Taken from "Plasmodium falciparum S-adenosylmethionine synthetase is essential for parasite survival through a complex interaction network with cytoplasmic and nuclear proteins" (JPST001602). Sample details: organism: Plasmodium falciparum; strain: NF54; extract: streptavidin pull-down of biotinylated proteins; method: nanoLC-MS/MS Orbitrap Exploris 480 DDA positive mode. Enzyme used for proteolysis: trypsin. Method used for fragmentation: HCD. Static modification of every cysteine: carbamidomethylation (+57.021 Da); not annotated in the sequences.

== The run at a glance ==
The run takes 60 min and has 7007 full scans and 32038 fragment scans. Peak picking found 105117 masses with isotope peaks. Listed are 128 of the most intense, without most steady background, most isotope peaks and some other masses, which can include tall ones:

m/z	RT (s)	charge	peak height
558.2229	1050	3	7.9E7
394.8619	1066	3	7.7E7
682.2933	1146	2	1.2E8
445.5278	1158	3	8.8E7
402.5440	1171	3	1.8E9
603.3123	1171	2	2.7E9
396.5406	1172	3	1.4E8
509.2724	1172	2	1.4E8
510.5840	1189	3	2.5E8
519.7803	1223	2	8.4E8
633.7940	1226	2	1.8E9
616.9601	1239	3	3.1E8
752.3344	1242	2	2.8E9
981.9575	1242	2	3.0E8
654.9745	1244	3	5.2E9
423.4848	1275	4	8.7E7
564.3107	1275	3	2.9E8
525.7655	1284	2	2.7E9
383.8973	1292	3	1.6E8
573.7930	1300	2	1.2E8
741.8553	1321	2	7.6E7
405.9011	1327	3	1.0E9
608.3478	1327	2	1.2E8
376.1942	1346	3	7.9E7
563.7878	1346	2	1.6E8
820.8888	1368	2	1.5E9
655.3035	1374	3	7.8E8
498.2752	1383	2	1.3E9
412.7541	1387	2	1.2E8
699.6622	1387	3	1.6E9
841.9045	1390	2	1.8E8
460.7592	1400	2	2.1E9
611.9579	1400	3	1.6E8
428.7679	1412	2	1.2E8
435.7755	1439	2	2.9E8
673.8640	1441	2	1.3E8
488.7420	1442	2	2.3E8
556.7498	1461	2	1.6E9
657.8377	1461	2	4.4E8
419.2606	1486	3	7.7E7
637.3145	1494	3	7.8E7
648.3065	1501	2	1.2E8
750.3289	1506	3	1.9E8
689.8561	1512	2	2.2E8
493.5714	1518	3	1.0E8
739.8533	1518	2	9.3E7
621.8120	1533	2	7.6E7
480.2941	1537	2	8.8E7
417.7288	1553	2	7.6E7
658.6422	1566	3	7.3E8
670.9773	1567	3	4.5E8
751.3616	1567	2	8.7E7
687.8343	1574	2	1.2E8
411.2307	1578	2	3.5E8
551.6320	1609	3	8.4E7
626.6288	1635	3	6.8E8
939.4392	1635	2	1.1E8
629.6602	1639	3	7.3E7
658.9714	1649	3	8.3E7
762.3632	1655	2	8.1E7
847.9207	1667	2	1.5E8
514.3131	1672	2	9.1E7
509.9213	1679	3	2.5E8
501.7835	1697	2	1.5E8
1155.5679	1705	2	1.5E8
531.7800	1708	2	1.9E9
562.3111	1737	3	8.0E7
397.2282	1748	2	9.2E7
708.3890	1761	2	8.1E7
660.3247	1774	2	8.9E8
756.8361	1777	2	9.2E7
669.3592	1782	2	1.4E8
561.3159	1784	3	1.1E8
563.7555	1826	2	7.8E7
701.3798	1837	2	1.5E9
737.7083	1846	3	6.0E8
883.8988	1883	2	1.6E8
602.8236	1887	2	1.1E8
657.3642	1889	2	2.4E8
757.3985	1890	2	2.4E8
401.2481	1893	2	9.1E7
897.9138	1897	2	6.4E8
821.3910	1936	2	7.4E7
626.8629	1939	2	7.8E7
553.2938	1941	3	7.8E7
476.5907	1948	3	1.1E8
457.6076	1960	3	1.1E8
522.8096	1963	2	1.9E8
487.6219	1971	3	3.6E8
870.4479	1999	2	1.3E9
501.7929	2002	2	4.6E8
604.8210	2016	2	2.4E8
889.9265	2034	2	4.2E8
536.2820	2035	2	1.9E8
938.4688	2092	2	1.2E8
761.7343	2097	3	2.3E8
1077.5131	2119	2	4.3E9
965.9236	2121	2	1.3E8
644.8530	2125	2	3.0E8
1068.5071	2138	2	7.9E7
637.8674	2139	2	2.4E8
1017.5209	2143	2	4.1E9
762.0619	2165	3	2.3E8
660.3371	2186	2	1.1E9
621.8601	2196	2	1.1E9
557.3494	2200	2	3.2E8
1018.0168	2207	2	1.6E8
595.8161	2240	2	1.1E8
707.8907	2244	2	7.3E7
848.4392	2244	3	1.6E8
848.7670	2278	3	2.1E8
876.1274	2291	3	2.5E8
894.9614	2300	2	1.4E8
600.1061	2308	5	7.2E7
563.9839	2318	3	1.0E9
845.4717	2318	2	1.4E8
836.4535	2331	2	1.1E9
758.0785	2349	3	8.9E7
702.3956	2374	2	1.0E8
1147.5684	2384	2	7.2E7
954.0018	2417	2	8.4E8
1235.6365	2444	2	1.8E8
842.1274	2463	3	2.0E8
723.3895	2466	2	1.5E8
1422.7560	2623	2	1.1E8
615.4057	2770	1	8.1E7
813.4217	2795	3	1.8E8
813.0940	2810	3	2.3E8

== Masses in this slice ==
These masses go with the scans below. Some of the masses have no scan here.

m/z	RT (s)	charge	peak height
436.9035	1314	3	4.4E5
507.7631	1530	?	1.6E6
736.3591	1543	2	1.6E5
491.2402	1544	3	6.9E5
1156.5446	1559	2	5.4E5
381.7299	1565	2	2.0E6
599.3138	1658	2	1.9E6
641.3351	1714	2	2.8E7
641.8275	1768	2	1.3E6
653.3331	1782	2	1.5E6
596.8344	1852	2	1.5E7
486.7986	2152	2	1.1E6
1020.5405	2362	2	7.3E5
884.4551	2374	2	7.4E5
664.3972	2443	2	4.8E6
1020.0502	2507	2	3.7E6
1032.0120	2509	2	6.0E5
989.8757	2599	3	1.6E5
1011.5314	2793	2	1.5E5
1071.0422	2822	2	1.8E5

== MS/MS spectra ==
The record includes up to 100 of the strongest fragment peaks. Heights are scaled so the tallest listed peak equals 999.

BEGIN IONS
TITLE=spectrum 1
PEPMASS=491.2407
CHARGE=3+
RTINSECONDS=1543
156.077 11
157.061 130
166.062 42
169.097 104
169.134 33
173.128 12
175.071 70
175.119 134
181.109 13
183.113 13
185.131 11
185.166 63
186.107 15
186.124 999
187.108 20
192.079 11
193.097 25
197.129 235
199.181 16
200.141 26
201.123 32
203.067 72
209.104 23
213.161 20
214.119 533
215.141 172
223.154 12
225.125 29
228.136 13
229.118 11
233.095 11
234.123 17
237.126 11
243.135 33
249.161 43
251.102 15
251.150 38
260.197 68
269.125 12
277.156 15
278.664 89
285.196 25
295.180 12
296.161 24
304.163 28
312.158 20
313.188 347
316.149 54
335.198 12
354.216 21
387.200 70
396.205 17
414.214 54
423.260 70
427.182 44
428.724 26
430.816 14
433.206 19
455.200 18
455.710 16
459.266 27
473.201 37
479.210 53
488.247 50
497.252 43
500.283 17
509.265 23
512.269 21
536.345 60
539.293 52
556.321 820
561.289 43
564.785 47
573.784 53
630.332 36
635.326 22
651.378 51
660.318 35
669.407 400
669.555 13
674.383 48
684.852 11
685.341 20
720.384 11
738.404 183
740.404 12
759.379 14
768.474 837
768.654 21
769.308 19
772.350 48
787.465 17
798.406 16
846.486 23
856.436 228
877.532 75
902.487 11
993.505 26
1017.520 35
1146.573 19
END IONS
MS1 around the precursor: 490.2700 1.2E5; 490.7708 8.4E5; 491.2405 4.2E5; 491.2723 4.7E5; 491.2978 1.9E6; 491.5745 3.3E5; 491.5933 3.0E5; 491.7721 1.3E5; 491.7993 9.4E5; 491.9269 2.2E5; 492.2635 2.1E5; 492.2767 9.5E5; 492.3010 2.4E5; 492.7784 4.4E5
Identified fragments: 175.119 is y1, 387.200 is y3, 500.283 is y4, 660.318 is y5, 759.379 is y6, 856.436 is y7, 428.724 is y7^2+, 993.505 is y8, 497.252 is y8^2+, 635.326 is y10^2+, 203.067 is b2, 479.210 is b4, 488.247 is y8-H2O^2+, 175.071 is a2
ID: SDYIHPVCLPDR (90%)

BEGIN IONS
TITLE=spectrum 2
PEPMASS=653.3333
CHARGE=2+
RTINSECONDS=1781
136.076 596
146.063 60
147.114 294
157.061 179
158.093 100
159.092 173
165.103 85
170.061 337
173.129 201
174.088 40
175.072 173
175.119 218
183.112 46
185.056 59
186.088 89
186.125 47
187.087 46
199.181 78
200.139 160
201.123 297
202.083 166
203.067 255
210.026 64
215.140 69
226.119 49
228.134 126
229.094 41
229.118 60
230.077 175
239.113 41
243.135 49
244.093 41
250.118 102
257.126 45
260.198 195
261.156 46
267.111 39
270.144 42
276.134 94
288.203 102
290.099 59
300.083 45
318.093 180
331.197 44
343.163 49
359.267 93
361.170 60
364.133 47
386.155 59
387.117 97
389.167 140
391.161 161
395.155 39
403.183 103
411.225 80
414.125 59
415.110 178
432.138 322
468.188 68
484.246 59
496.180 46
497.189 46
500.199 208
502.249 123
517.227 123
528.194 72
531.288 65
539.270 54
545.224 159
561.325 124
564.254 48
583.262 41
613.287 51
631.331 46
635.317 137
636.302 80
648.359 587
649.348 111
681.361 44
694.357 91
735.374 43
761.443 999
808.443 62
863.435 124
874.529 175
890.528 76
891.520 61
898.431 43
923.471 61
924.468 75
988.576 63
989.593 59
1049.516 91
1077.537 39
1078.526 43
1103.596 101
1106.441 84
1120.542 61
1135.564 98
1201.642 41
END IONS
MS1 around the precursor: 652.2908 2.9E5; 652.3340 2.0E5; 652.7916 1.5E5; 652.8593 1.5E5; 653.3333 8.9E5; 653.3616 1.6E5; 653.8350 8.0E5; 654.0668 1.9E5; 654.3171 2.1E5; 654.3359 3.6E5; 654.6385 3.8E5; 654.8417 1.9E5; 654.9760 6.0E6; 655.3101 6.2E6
Identified fragments: 147.114 is y1, 260.198 is y2, 359.267 is y3, 561.325 is y5, 648.359 is y6, 761.443 is y7, 874.529 is y8, 988.576 is y9, 1103.596 is y10, 203.067 is b2, 318.093 is b3, 432.138 is b4, 545.224 is b5, 631.331 is y6-NH3, 185.056 is b2-H2O, 300.083 is b3-H2O, 414.125 is b4-H2O, 415.110 is b4-NH3, 528.194 is b5-NH3, 175.072 is a2, 290.099 is a3, 517.227 is a5, 343.163 is int. DNI, 389.167 is int. SSDV, 403.183 is int. LSSD
ID: SDDNILSSDVLK (99%)

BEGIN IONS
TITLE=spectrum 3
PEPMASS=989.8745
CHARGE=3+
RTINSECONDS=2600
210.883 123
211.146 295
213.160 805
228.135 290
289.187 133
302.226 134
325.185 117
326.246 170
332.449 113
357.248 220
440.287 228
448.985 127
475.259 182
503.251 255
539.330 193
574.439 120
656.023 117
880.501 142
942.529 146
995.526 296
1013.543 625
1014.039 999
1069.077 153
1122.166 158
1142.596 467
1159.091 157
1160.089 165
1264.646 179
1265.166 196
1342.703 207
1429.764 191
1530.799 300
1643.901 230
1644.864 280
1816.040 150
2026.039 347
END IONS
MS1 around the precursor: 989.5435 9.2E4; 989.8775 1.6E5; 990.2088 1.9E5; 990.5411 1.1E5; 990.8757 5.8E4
Identified fragments: 289.187 is y3, 539.330 is y5, 880.501 is y8, 995.526 is y9, 1142.596 is y10, 1342.703 is y12, 1429.764 is y13, 1530.799 is y14, 1643.901 is y15, 2026.039 is y19, 1013.543 is y19^2+, 1264.646 is y23^2+, 213.160 is b2, 326.246 is b3, 440.287 is b4, 942.529 is b8, 211.146 is int. PL, 228.135 is int. LN, 325.185 is int. LNP, 503.251 is int. PLYE, 1014.039 is y19^2+ 13C
ID: VLLNPLYEPN[+0.9840]GIITSSLFDQNVHLAAK (75%) or VLLNPLYEPNGIITSSLFDQNVHLAAK via the M+1 peak (10%)
Deamidation and a 13C precursor both add about 1 Da.

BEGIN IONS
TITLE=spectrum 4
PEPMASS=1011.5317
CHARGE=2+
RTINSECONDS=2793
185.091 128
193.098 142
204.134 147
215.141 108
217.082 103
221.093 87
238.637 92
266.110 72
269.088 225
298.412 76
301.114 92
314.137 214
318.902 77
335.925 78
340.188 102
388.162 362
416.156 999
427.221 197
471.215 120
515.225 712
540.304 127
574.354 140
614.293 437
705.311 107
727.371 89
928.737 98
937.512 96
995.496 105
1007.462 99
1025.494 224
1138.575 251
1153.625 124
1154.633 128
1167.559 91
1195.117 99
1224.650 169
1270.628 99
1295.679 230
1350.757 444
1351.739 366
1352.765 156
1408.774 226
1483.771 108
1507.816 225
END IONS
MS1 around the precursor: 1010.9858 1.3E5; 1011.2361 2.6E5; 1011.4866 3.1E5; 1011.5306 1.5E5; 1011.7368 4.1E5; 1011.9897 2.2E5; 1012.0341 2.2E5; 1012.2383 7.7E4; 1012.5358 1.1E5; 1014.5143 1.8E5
Identified fragments: 574.354 is y5, 1153.625 is y10, 1224.650 is y11, 1295.679 is y12, 1408.774 is y13, 1507.816 is y14, 269.088 is b3, 416.156 is b4, 515.225 is b5, 614.293 is b6, 727.371 is b7, 388.162 is a4, 217.082 is int. DT, 1154.633 is y10 13C
ID: GN[-17.0265]NFVVLAADTYSINSIIK (20%) or GNN[-17.0265]FVVLAADTYSINSIIK (20%)
The site of the modification is ambiguous.

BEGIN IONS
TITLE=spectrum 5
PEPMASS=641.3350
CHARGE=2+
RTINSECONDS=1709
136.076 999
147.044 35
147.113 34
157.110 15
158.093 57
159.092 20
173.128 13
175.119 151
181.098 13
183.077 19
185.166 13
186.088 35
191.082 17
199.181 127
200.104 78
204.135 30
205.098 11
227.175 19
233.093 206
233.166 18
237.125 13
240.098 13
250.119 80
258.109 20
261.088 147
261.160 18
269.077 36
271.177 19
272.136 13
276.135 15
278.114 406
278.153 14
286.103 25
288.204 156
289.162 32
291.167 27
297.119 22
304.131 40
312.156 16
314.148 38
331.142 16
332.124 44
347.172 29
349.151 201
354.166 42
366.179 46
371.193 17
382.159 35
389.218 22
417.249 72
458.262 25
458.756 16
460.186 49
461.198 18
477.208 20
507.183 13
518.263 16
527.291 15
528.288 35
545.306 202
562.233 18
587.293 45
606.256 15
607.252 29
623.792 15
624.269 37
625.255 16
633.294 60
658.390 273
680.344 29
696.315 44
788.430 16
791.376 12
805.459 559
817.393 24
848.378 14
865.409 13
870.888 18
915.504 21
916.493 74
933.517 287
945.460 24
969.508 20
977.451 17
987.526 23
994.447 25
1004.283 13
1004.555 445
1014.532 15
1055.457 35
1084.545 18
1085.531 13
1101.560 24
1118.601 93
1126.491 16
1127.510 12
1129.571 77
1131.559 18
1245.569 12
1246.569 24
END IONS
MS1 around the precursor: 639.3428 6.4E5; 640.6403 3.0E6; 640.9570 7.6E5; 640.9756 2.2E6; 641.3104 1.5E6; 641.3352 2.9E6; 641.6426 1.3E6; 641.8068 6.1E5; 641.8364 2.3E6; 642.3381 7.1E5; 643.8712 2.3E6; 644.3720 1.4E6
Identified fragments: 175.119 is y1, 288.204 is y2, 417.249 is y3, 545.306 is y4, 658.390 is y5, 805.459 is y6, 933.517 is y7, 1004.555 is y8, 1118.601 is y9, 278.114 is b2, 349.151 is b3, 477.208 is b4, 157.110 is y1-H2O, 158.093 is y1-NH3, 271.177 is y2-NH3, 527.291 is y4-H2O, 788.430 is y6-NH3, 915.504 is y7-H2O, 916.493 is y7-NH3, 458.262 is y7-H2O^2+, 987.526 is y8-NH3, 261.088 is b2-NH3, 331.142 is b3-H2O, 332.124 is b3-NH3, 460.186 is b4-NH3, 607.252 is b5-NH3, 250.119 is a2, 186.088 is int. NA, 200.104 is int. AQ, 233.166 is int. FI-CO, 240.098 is int. QE-H2O, 258.109 is int. QE, 261.160 is int. FI, 276.135 is int. QF, 314.148 is int. NAQ, 347.172 is int. AQF, 371.193 is int. IQE, 389.218 is int. QFI, 518.263 is int. FIQE, 136.076 is immonium Y
ID: YNAQFIQEIR (99%)

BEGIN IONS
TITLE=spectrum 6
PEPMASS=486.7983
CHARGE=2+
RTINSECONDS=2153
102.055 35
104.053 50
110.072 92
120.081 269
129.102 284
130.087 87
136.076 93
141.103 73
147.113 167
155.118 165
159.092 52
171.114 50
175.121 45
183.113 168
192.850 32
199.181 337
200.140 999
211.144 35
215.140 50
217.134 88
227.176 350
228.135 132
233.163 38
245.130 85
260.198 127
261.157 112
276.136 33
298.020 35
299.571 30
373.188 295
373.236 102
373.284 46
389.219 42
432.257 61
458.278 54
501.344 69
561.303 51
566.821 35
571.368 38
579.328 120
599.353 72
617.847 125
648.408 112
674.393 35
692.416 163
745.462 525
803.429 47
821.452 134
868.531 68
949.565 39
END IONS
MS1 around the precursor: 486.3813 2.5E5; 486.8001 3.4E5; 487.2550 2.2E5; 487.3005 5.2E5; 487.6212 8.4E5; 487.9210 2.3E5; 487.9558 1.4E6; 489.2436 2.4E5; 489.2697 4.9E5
Identified fragments: 147.113 is y1, 260.198 is y2, 373.284 is y3, 501.344 is y4, 648.408 is y5, 745.462 is y6, 373.236 is y6^2+, 228.135 is b2, 129.102 is y1-H2O, 130.087 is y1-NH3, 200.140 is a2, 211.144 is int. LP, 217.134 is int. PF-CO, 245.130 is int. PF, 276.136 is int. FQ, 373.188 is int. PFQ, 389.219 is int. FQL, 599.353 is int. PFQLL, 120.081 is immonium F
ID: NLPFQLLK (99%)
Probably mixed in: LIIGDKEIFGISR, 3+, precursor 487.62. Ions: 175.121 is y1, 227.176 is b2, 432.257 is y4, 579.328 is y5, 692.416 is y6, 821.452 is y7

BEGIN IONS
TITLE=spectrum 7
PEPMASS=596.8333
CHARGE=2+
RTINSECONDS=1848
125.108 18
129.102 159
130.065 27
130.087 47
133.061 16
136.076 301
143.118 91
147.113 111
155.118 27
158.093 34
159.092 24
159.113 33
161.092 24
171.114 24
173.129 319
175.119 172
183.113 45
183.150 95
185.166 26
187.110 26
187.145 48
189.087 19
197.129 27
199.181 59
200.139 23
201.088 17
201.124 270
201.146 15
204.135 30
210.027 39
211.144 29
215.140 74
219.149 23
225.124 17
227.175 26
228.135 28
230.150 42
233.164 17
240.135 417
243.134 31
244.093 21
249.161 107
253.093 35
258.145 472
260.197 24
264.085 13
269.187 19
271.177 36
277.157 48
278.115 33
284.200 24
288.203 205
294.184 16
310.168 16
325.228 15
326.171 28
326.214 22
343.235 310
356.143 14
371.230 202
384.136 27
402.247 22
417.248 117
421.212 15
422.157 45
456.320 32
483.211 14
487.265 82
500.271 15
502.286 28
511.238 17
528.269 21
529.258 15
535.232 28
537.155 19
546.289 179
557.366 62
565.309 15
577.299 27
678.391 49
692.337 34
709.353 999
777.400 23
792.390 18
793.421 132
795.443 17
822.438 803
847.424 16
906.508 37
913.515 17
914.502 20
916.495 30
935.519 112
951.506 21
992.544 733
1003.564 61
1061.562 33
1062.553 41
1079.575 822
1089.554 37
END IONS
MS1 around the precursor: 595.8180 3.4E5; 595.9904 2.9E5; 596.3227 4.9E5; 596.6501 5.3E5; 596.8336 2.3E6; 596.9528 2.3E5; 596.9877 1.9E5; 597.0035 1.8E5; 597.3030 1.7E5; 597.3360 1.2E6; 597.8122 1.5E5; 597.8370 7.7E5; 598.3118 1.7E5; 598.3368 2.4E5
Identified fragments: 175.119 is y1, 288.203 is y2, 417.248 is y3, 546.289 is y4, 709.353 is y5, 822.438 is y6, 935.519 is y7, 992.544 is y8, 1079.575 is y9, 201.124 is b2, 258.145 is b3, 371.230 is b4, 158.093 is y1-NH3, 271.177 is y2-NH3, 529.258 is y4-NH3, 1061.562 is y9-H2O, 1062.553 is y9-NH3, 183.113 is b2-H2O, 240.135 is b3-H2O, 173.129 is a2, 230.150 is a3, 343.235 is a4, 143.118 is int. GL-CO, 171.114 is int. GL, 199.181 is int. LI-CO, 215.140 is int. EI-CO, 225.124 is int. EI-H2O, 227.175 is int. LI, 243.134 is int. EI, 249.161 is int. IY-CO, 277.157 is int. IY, 284.200 is int. GLI, 422.157 is int. YEE, 136.076 is immonium Y
ID: ISGLIYEEIR (99%)

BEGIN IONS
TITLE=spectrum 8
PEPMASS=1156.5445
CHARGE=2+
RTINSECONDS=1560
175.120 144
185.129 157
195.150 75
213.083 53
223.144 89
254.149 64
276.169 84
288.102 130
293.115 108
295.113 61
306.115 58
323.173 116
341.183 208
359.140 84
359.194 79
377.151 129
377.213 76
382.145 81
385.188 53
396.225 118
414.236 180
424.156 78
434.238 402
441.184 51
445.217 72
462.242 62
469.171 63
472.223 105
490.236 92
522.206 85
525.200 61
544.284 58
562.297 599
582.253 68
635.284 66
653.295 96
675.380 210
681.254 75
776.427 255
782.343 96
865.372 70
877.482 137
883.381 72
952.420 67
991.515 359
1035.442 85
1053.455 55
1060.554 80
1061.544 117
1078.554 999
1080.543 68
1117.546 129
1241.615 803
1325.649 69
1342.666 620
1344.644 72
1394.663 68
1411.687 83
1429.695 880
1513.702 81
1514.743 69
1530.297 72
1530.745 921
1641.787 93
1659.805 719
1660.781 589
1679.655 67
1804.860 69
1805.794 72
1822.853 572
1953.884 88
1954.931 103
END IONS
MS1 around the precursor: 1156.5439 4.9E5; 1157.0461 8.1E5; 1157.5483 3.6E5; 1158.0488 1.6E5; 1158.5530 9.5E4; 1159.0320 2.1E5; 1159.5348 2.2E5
Identified fragments: 175.120 is y1, 276.169 is y2, 377.213 is y3, 434.238 is y4, 562.297 is y5, 675.380 is y6, 776.427 is y7, 877.482 is y8, 991.515 is y9, 1078.554 is y10, 1241.615 is y11, 1342.666 is y12, 1429.695 is y13, 1530.745 is y14, 1659.805 is y15, 1822.853 is y16, 1953.884 is y17, 185.129 is b2, 359.194 is b4, 490.236 is b5, 653.295 is b6, 782.343 is b7, 883.381 is b8, 544.284 is y5-H2O, 1060.554 is y10-H2O, 1325.649 is y12-NH3, 1411.687 is y13-H2O, 1513.702 is y14-NH3, 1641.787 is y15-H2O, 1804.860 is y16-H2O, 254.149 is b3-H2O, 341.183 is b4-H2O, 472.223 is b5-H2O, 635.284 is b6-H2O, 865.372 is b8-H2O, 952.420 is b9-H2O, 1053.455 is b10-H2O, 462.242 is a5, 288.102 is int. SSM-H2O, 293.115 is int. YE, 295.113 is int. MY, 306.115 is int. SSM, 382.145 is int. SMY, 424.156 is int. MYE, 525.200 is int. MYET
ID: ALSSMYETSTYSNTTIQGTTR (99%)

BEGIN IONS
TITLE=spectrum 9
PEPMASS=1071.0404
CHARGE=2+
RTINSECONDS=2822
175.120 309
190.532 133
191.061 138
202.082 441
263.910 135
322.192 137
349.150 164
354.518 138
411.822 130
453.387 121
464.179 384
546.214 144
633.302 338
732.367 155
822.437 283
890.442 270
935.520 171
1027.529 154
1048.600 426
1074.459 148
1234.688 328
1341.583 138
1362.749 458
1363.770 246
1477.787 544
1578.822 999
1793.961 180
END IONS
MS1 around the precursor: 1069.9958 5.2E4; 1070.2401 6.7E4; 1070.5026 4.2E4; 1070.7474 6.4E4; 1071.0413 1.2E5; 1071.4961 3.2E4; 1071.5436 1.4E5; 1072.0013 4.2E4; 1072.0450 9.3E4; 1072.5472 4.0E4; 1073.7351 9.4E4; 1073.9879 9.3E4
Identified fragments: 175.120 is y1, 322.192 is y2, 822.437 is y6, 935.520 is y7, 1048.600 is y8, 1234.688 is y10, 1362.749 is y12, 1477.787 is y13, 1578.822 is y14, 1027.529 is y18^2+, 202.082 is b2, 349.150 is b3, 464.179 is b4, 546.214 is b5-NH3
ID: SNFDVTN[+0.9840]GASVLLCNILFR (99%)

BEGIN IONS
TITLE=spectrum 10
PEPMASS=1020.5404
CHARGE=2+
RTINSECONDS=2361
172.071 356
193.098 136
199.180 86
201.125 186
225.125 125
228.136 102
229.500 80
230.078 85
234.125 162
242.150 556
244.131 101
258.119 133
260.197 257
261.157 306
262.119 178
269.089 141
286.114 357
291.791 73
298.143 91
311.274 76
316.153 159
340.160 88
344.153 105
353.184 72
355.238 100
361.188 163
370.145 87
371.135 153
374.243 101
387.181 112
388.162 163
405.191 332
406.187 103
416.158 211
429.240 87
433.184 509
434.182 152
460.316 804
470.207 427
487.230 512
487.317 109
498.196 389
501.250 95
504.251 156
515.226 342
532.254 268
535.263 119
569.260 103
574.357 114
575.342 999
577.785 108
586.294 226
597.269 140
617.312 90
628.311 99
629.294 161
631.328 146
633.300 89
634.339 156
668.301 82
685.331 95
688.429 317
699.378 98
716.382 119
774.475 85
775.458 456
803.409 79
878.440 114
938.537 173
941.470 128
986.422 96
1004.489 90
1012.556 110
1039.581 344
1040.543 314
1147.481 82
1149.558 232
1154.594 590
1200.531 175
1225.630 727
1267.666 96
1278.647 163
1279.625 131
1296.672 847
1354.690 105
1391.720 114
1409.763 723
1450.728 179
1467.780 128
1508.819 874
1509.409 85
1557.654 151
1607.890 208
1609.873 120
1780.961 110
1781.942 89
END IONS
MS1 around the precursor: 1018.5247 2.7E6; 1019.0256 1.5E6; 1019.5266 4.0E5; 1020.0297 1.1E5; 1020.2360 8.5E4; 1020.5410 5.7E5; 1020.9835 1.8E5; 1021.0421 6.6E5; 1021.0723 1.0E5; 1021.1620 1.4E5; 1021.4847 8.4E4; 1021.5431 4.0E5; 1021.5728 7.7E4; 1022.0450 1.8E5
Identified fragments: 260.197 is y2, 460.316 is y4, 575.342 is y5, 688.429 is y6, 775.458 is y7, 938.537 is y8, 1039.581 is y9, 1154.594 is y10, 1225.630 is y11, 1296.672 is y12, 1409.763 is y13, 1508.819 is y14, 1607.890 is y15, 172.071 is b2, 286.114 is b3, 433.184 is b4, 532.254 is b5, 631.328 is b6, 1278.647 is y12-H2O, 1279.625 is y12-NH3, 1391.720 is y13-H2O, 269.089 is b3-NH3, 416.158 is b4-NH3, 515.226 is b5-NH3, 258.119 is a3, 405.191 is a4, 201.125 is int. SI, 234.125 is int. NF-CO, 262.119 is int. NF, 298.143 is int. SIN[+0.9840]-H2O, 316.153 is int. SIN[+0.9840], 355.238 is int. VLAA, 361.188 is int. NFV
ID: GNNFVVLAADTYSIN[+0.9840]SIIK (99%)

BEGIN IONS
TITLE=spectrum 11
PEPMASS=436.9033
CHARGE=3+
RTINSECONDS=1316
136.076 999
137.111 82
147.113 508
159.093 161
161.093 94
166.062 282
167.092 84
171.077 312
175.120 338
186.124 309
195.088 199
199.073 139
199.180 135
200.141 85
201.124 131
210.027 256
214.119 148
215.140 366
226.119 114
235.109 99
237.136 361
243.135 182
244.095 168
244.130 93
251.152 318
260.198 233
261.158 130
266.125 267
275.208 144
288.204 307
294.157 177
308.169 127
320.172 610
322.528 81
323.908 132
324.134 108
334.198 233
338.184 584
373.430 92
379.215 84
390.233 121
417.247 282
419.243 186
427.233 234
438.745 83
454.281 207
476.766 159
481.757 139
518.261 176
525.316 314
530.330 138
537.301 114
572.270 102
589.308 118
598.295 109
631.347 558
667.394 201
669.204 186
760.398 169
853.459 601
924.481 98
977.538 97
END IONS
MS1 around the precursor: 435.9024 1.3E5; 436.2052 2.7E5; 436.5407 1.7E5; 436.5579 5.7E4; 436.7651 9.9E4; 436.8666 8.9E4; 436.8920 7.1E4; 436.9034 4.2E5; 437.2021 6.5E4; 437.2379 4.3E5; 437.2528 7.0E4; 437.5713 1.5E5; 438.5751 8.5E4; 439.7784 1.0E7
Identified fragments: 175.120 is y1, 417.247 is y3, 530.330 is y4, 667.394 is y5, 334.198 is y5^2+, 853.459 is y7, 427.233 is y7^2+, 476.766 is y8^2+, 243.135 is b2, 589.308 is y10-H2O^2+, 215.140 is a2, 324.134 is int. GEH
ID: LENVGEHIIER (99%)

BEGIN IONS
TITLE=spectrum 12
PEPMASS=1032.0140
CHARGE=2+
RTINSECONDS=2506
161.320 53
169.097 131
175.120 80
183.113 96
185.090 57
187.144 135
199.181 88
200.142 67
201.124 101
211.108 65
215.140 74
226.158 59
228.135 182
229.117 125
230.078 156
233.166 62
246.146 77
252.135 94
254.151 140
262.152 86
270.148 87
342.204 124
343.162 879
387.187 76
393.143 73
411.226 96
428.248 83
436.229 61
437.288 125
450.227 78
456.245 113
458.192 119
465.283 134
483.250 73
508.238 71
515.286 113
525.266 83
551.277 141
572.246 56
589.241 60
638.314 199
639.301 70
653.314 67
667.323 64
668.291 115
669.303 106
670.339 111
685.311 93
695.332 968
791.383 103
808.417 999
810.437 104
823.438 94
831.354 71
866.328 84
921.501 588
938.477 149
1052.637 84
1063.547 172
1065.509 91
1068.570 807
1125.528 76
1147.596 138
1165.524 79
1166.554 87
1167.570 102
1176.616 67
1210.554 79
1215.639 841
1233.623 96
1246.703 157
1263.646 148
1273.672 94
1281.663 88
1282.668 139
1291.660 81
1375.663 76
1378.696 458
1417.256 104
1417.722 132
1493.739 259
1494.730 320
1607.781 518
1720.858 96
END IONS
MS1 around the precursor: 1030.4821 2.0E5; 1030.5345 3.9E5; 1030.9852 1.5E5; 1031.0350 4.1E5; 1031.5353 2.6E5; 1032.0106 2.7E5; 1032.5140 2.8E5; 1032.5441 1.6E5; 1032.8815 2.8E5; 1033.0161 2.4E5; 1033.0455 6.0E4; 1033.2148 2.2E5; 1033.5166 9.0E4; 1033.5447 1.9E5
Identified fragments: 175.120 is y1, 262.152 is y2, 450.227 is y4, 551.277 is y5, 638.314 is y6, 695.332 is y7, 808.417 is y8, 921.501 is y9, 1068.570 is y10, 1215.639 is y11, 1378.696 is y12, 1493.739 is y13, 1607.781 is y14, 1720.858 is y15, 228.135 is b2, 343.162 is b3, 456.245 is b4, 685.311 is b6, 791.383 is y8-NH3, 211.108 is b2-NH3, 668.291 is b6-NH3, 831.354 is b7-NH3, 1494.730 is b13-H2O, 200.142 is a2, 428.248 is a4, 201.124 is int. DL-CO, 229.117 is int. DL, 230.078 is int. ND, 393.143 is int. NDY, 458.192 is int. DLND
ID: LNDLNDYFFILGSTSTSR (99%)

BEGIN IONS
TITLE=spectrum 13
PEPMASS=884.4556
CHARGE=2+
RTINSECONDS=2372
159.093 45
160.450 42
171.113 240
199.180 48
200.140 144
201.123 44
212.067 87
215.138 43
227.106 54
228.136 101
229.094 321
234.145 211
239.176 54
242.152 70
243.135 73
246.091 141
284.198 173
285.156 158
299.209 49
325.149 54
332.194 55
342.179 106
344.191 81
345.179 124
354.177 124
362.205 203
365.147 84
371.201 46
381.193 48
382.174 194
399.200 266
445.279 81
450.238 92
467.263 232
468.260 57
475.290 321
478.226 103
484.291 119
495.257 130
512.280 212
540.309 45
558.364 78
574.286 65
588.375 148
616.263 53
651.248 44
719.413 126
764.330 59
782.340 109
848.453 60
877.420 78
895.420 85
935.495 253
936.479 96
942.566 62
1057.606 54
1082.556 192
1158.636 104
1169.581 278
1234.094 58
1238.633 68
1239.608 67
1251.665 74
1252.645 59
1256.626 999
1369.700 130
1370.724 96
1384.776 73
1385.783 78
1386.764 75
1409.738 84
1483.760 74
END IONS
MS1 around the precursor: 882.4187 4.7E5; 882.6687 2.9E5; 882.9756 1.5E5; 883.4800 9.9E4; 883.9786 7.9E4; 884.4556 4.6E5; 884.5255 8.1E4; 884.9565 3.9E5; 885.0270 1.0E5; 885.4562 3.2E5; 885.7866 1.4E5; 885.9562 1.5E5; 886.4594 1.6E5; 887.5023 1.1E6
Identified fragments: 234.145 is y2, 362.205 is y3, 475.290 is y4, 588.375 is y5, 719.413 is y6, 848.453 is y7, 935.495 is y8, 1082.556 is y9, 1169.581 is y10, 1256.626 is y11, 1369.700 is y12, 1483.760 is y13, 171.113 is b2, 285.156 is b3, 399.200 is b4, 512.280 is b5, 344.191 is y3-H2O, 345.179 is y3-NH3, 1238.633 is y11-H2O, 1239.608 is y11-NH3, 381.193 is b4-H2O, 382.174 is b4-NH3, 495.257 is b5-NH3, 484.291 is a5, 200.140 is int. LN-CO, 201.123 is int. IS, 228.136 is int. LN, 229.094 is int. NN, 242.152 is int. LQ, 342.179 is int. LNN
ID: GLNNISSFSEMLLQSK (99%)
Probably mixed in: GIIVGGLTNGDIVLLNAK, 2+, precursor 884.03. Ions: 284.198 is b3, 332.194 is y3, 445.279 is y4, 558.364 is y5, 942.566 is y9, 1384.776 is y14

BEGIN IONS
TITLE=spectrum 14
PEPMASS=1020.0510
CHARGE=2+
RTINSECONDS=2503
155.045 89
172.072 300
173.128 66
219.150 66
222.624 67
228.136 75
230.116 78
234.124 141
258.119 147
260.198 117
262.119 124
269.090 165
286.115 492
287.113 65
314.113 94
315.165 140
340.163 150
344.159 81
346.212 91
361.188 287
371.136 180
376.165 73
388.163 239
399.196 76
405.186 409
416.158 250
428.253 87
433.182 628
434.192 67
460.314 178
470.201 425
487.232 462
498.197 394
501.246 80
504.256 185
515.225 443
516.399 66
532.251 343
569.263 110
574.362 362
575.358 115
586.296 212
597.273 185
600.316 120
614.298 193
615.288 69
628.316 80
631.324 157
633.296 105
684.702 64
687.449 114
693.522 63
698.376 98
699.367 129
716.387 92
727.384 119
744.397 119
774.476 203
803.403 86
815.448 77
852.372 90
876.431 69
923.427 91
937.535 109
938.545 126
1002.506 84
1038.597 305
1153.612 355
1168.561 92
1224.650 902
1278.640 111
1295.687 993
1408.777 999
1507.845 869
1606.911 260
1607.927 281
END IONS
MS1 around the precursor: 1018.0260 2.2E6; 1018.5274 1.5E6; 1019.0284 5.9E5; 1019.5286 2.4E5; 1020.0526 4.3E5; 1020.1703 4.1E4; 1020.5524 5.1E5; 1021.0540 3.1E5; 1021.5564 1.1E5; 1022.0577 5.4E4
Relative to scan 10, the neutral mass is about 0.98 Da lighter. The peaks in common include scan 10's b2, b3, b4, b5, b6, y2 and y4. Moved by the same mass: scan 10's y5 to 574.362, y6 to 687.449, y7 to 774.476, y9 to 1038.597, y10 to 1153.612.
Identified fragments: 260.198 is y2, 460.314 is y4, 574.362 is y5, 687.449 is y6, 774.476 is y7, 937.535 is y8, 1038.597 is y9, 1153.612 is y10, 1224.650 is y11, 1295.687 is y12, 1408.777 is y13, 1507.845 is y14, 1606.911 is y15, 172.072 is b2, 286.115 is b3, 433.182 is b4, 532.251 is b5, 631.324 is b6, 744.397 is b7, 815.448 is b8, 155.045 is b2-NH3, 269.090 is b3-NH3, 416.158 is b4-NH3, 515.225 is b5-NH3, 614.298 is b6-NH3, 727.384 is b7-NH3, 258.119 is a3, 405.186 is a4, 504.256 is a5, 228.136 is int. IN, 234.124 is int. NF-CO, 262.119 is int. NF, 315.165 is int. SIN, 346.212 is int. FVV, 361.188 is int. NFV, 376.165 is int. NNF, 428.253 is int. INSI, 938.545 is y8 13C, 1607.927 is y15 13C
ID: GNNFVVLAADTYSINSIIK (99%)

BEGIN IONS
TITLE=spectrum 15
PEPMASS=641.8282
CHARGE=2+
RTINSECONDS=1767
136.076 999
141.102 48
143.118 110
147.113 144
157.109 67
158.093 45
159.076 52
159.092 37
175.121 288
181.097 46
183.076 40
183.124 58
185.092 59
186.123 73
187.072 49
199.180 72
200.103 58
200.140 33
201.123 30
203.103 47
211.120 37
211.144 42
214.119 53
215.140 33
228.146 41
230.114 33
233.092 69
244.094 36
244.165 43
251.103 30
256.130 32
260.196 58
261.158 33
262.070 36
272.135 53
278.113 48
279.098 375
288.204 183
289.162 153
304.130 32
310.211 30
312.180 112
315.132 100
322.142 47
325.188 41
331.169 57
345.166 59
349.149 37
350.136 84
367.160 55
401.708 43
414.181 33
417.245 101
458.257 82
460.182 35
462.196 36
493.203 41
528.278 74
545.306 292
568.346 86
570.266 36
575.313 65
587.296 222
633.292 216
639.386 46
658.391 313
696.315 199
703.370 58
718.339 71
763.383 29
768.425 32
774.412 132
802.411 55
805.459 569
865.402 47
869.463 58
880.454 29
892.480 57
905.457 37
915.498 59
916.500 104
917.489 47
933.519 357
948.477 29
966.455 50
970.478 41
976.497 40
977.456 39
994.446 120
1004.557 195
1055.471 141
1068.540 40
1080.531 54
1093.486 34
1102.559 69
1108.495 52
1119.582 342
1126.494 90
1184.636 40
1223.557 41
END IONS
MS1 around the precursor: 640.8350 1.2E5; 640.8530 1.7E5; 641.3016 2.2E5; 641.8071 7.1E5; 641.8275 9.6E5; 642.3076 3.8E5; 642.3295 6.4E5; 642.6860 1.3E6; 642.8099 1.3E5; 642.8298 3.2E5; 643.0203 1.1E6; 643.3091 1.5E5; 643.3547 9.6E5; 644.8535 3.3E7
Against scan 5, this peptide measures about 0.99 Da heavier. Recurring here: scan 5's y1, y2, y3, y4, y5, y6, y7 and y8. Moved by the same mass: that scan's b2 to 279.098, b3 to 350.136, y9 to 1119.582.
Identified fragments: 175.121 is y1, 288.204 is y2, 417.245 is y3, 545.306 is y4, 658.391 is y5, 805.459 is y6, 933.519 is y7, 1004.557 is y8, 1119.582 is y9, 279.098 is b2, 350.136 is b3, 157.109 is y1-H2O, 158.093 is y1-NH3, 528.278 is y4-NH3, 916.500 is y7-NH3, 458.257 is y7-H2O^2+, 1102.559 is y9-NH3, 262.070 is b2-NH3, 460.182 is b4-H2O, 251.103 is a2, 322.142 is a3, 159.076 is int. N[+0.9840]A-CO, 187.072 is int. N[+0.9840]A, 200.103 is int. AQ, 261.158 is int. FI, 315.132 is int. N[+0.9840]AQ, 136.076 is immonium Y
ID: YN[+0.9840]AQFIQEIR (99%)

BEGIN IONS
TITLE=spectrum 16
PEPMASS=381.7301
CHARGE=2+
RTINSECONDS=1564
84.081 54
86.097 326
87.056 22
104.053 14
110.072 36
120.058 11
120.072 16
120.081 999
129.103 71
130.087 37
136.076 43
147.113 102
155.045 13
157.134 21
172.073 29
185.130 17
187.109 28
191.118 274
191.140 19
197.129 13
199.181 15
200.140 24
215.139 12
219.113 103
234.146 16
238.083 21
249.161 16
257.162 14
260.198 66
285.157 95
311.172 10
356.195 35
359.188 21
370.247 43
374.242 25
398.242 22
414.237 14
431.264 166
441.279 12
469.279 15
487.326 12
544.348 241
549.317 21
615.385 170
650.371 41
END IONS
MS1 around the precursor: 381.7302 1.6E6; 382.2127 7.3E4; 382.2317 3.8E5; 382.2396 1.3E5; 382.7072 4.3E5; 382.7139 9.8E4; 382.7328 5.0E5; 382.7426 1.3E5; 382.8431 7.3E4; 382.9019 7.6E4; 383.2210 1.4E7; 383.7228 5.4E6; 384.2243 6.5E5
Identified fragments: 147.113 is y1, 260.198 is y2, 374.242 is y3, 431.264 is y4, 544.348 is y5, 615.385 is y6, 219.113 is b2, 129.103 is y1-H2O, 130.087 is y1-NH3, 414.237 is y4-NH3, 191.118 is a2, 157.134 is int. AI-CO, 172.073 is int. GN, 185.130 is int. AI, 285.157 is int. IGN, 356.195 is int. AIGN, 398.242 is int. IGNI, 84.081 is immonium K-NH3, 86.097 is immonium L/I, 87.056 is immonium N, 120.081 is immonium F
ID: FAIGNIK (99%)

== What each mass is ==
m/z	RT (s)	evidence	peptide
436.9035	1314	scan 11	LENVGEHIIER
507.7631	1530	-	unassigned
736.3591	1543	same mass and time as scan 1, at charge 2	SDYIHPVCLPDR
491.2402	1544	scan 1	SDYIHPVCLPDR
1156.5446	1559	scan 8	ALSSMYETSTYSNTTIQGTTR
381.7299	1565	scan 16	FAIGNIK
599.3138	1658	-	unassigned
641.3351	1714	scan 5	YNAQFIQEIR
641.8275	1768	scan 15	YN[+0.9840]AQFIQEIR
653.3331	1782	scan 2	SDDNILSSDVLK
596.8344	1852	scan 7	ISGLIYEEIR
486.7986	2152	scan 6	NLPFQLLK
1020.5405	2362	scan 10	GNNFVVLAADTYSIN[+0.9840]SIIK
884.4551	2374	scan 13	GLNNISSFSEMLLQSK
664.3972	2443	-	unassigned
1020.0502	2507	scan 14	GNNFVVLAADTYSINSIIK
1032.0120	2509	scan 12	LNDLNDYFFILGSTSTSR
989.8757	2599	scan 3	VLLNPLYEPN[+0.9840]GIITSSLFDQNVHLAAK (uncertain)
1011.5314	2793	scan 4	GN[-17.0265]NFVVLAADTYSINSIIK (only a guess)
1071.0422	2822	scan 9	SNFDVTN[+0.9840]GASVLLCNILFR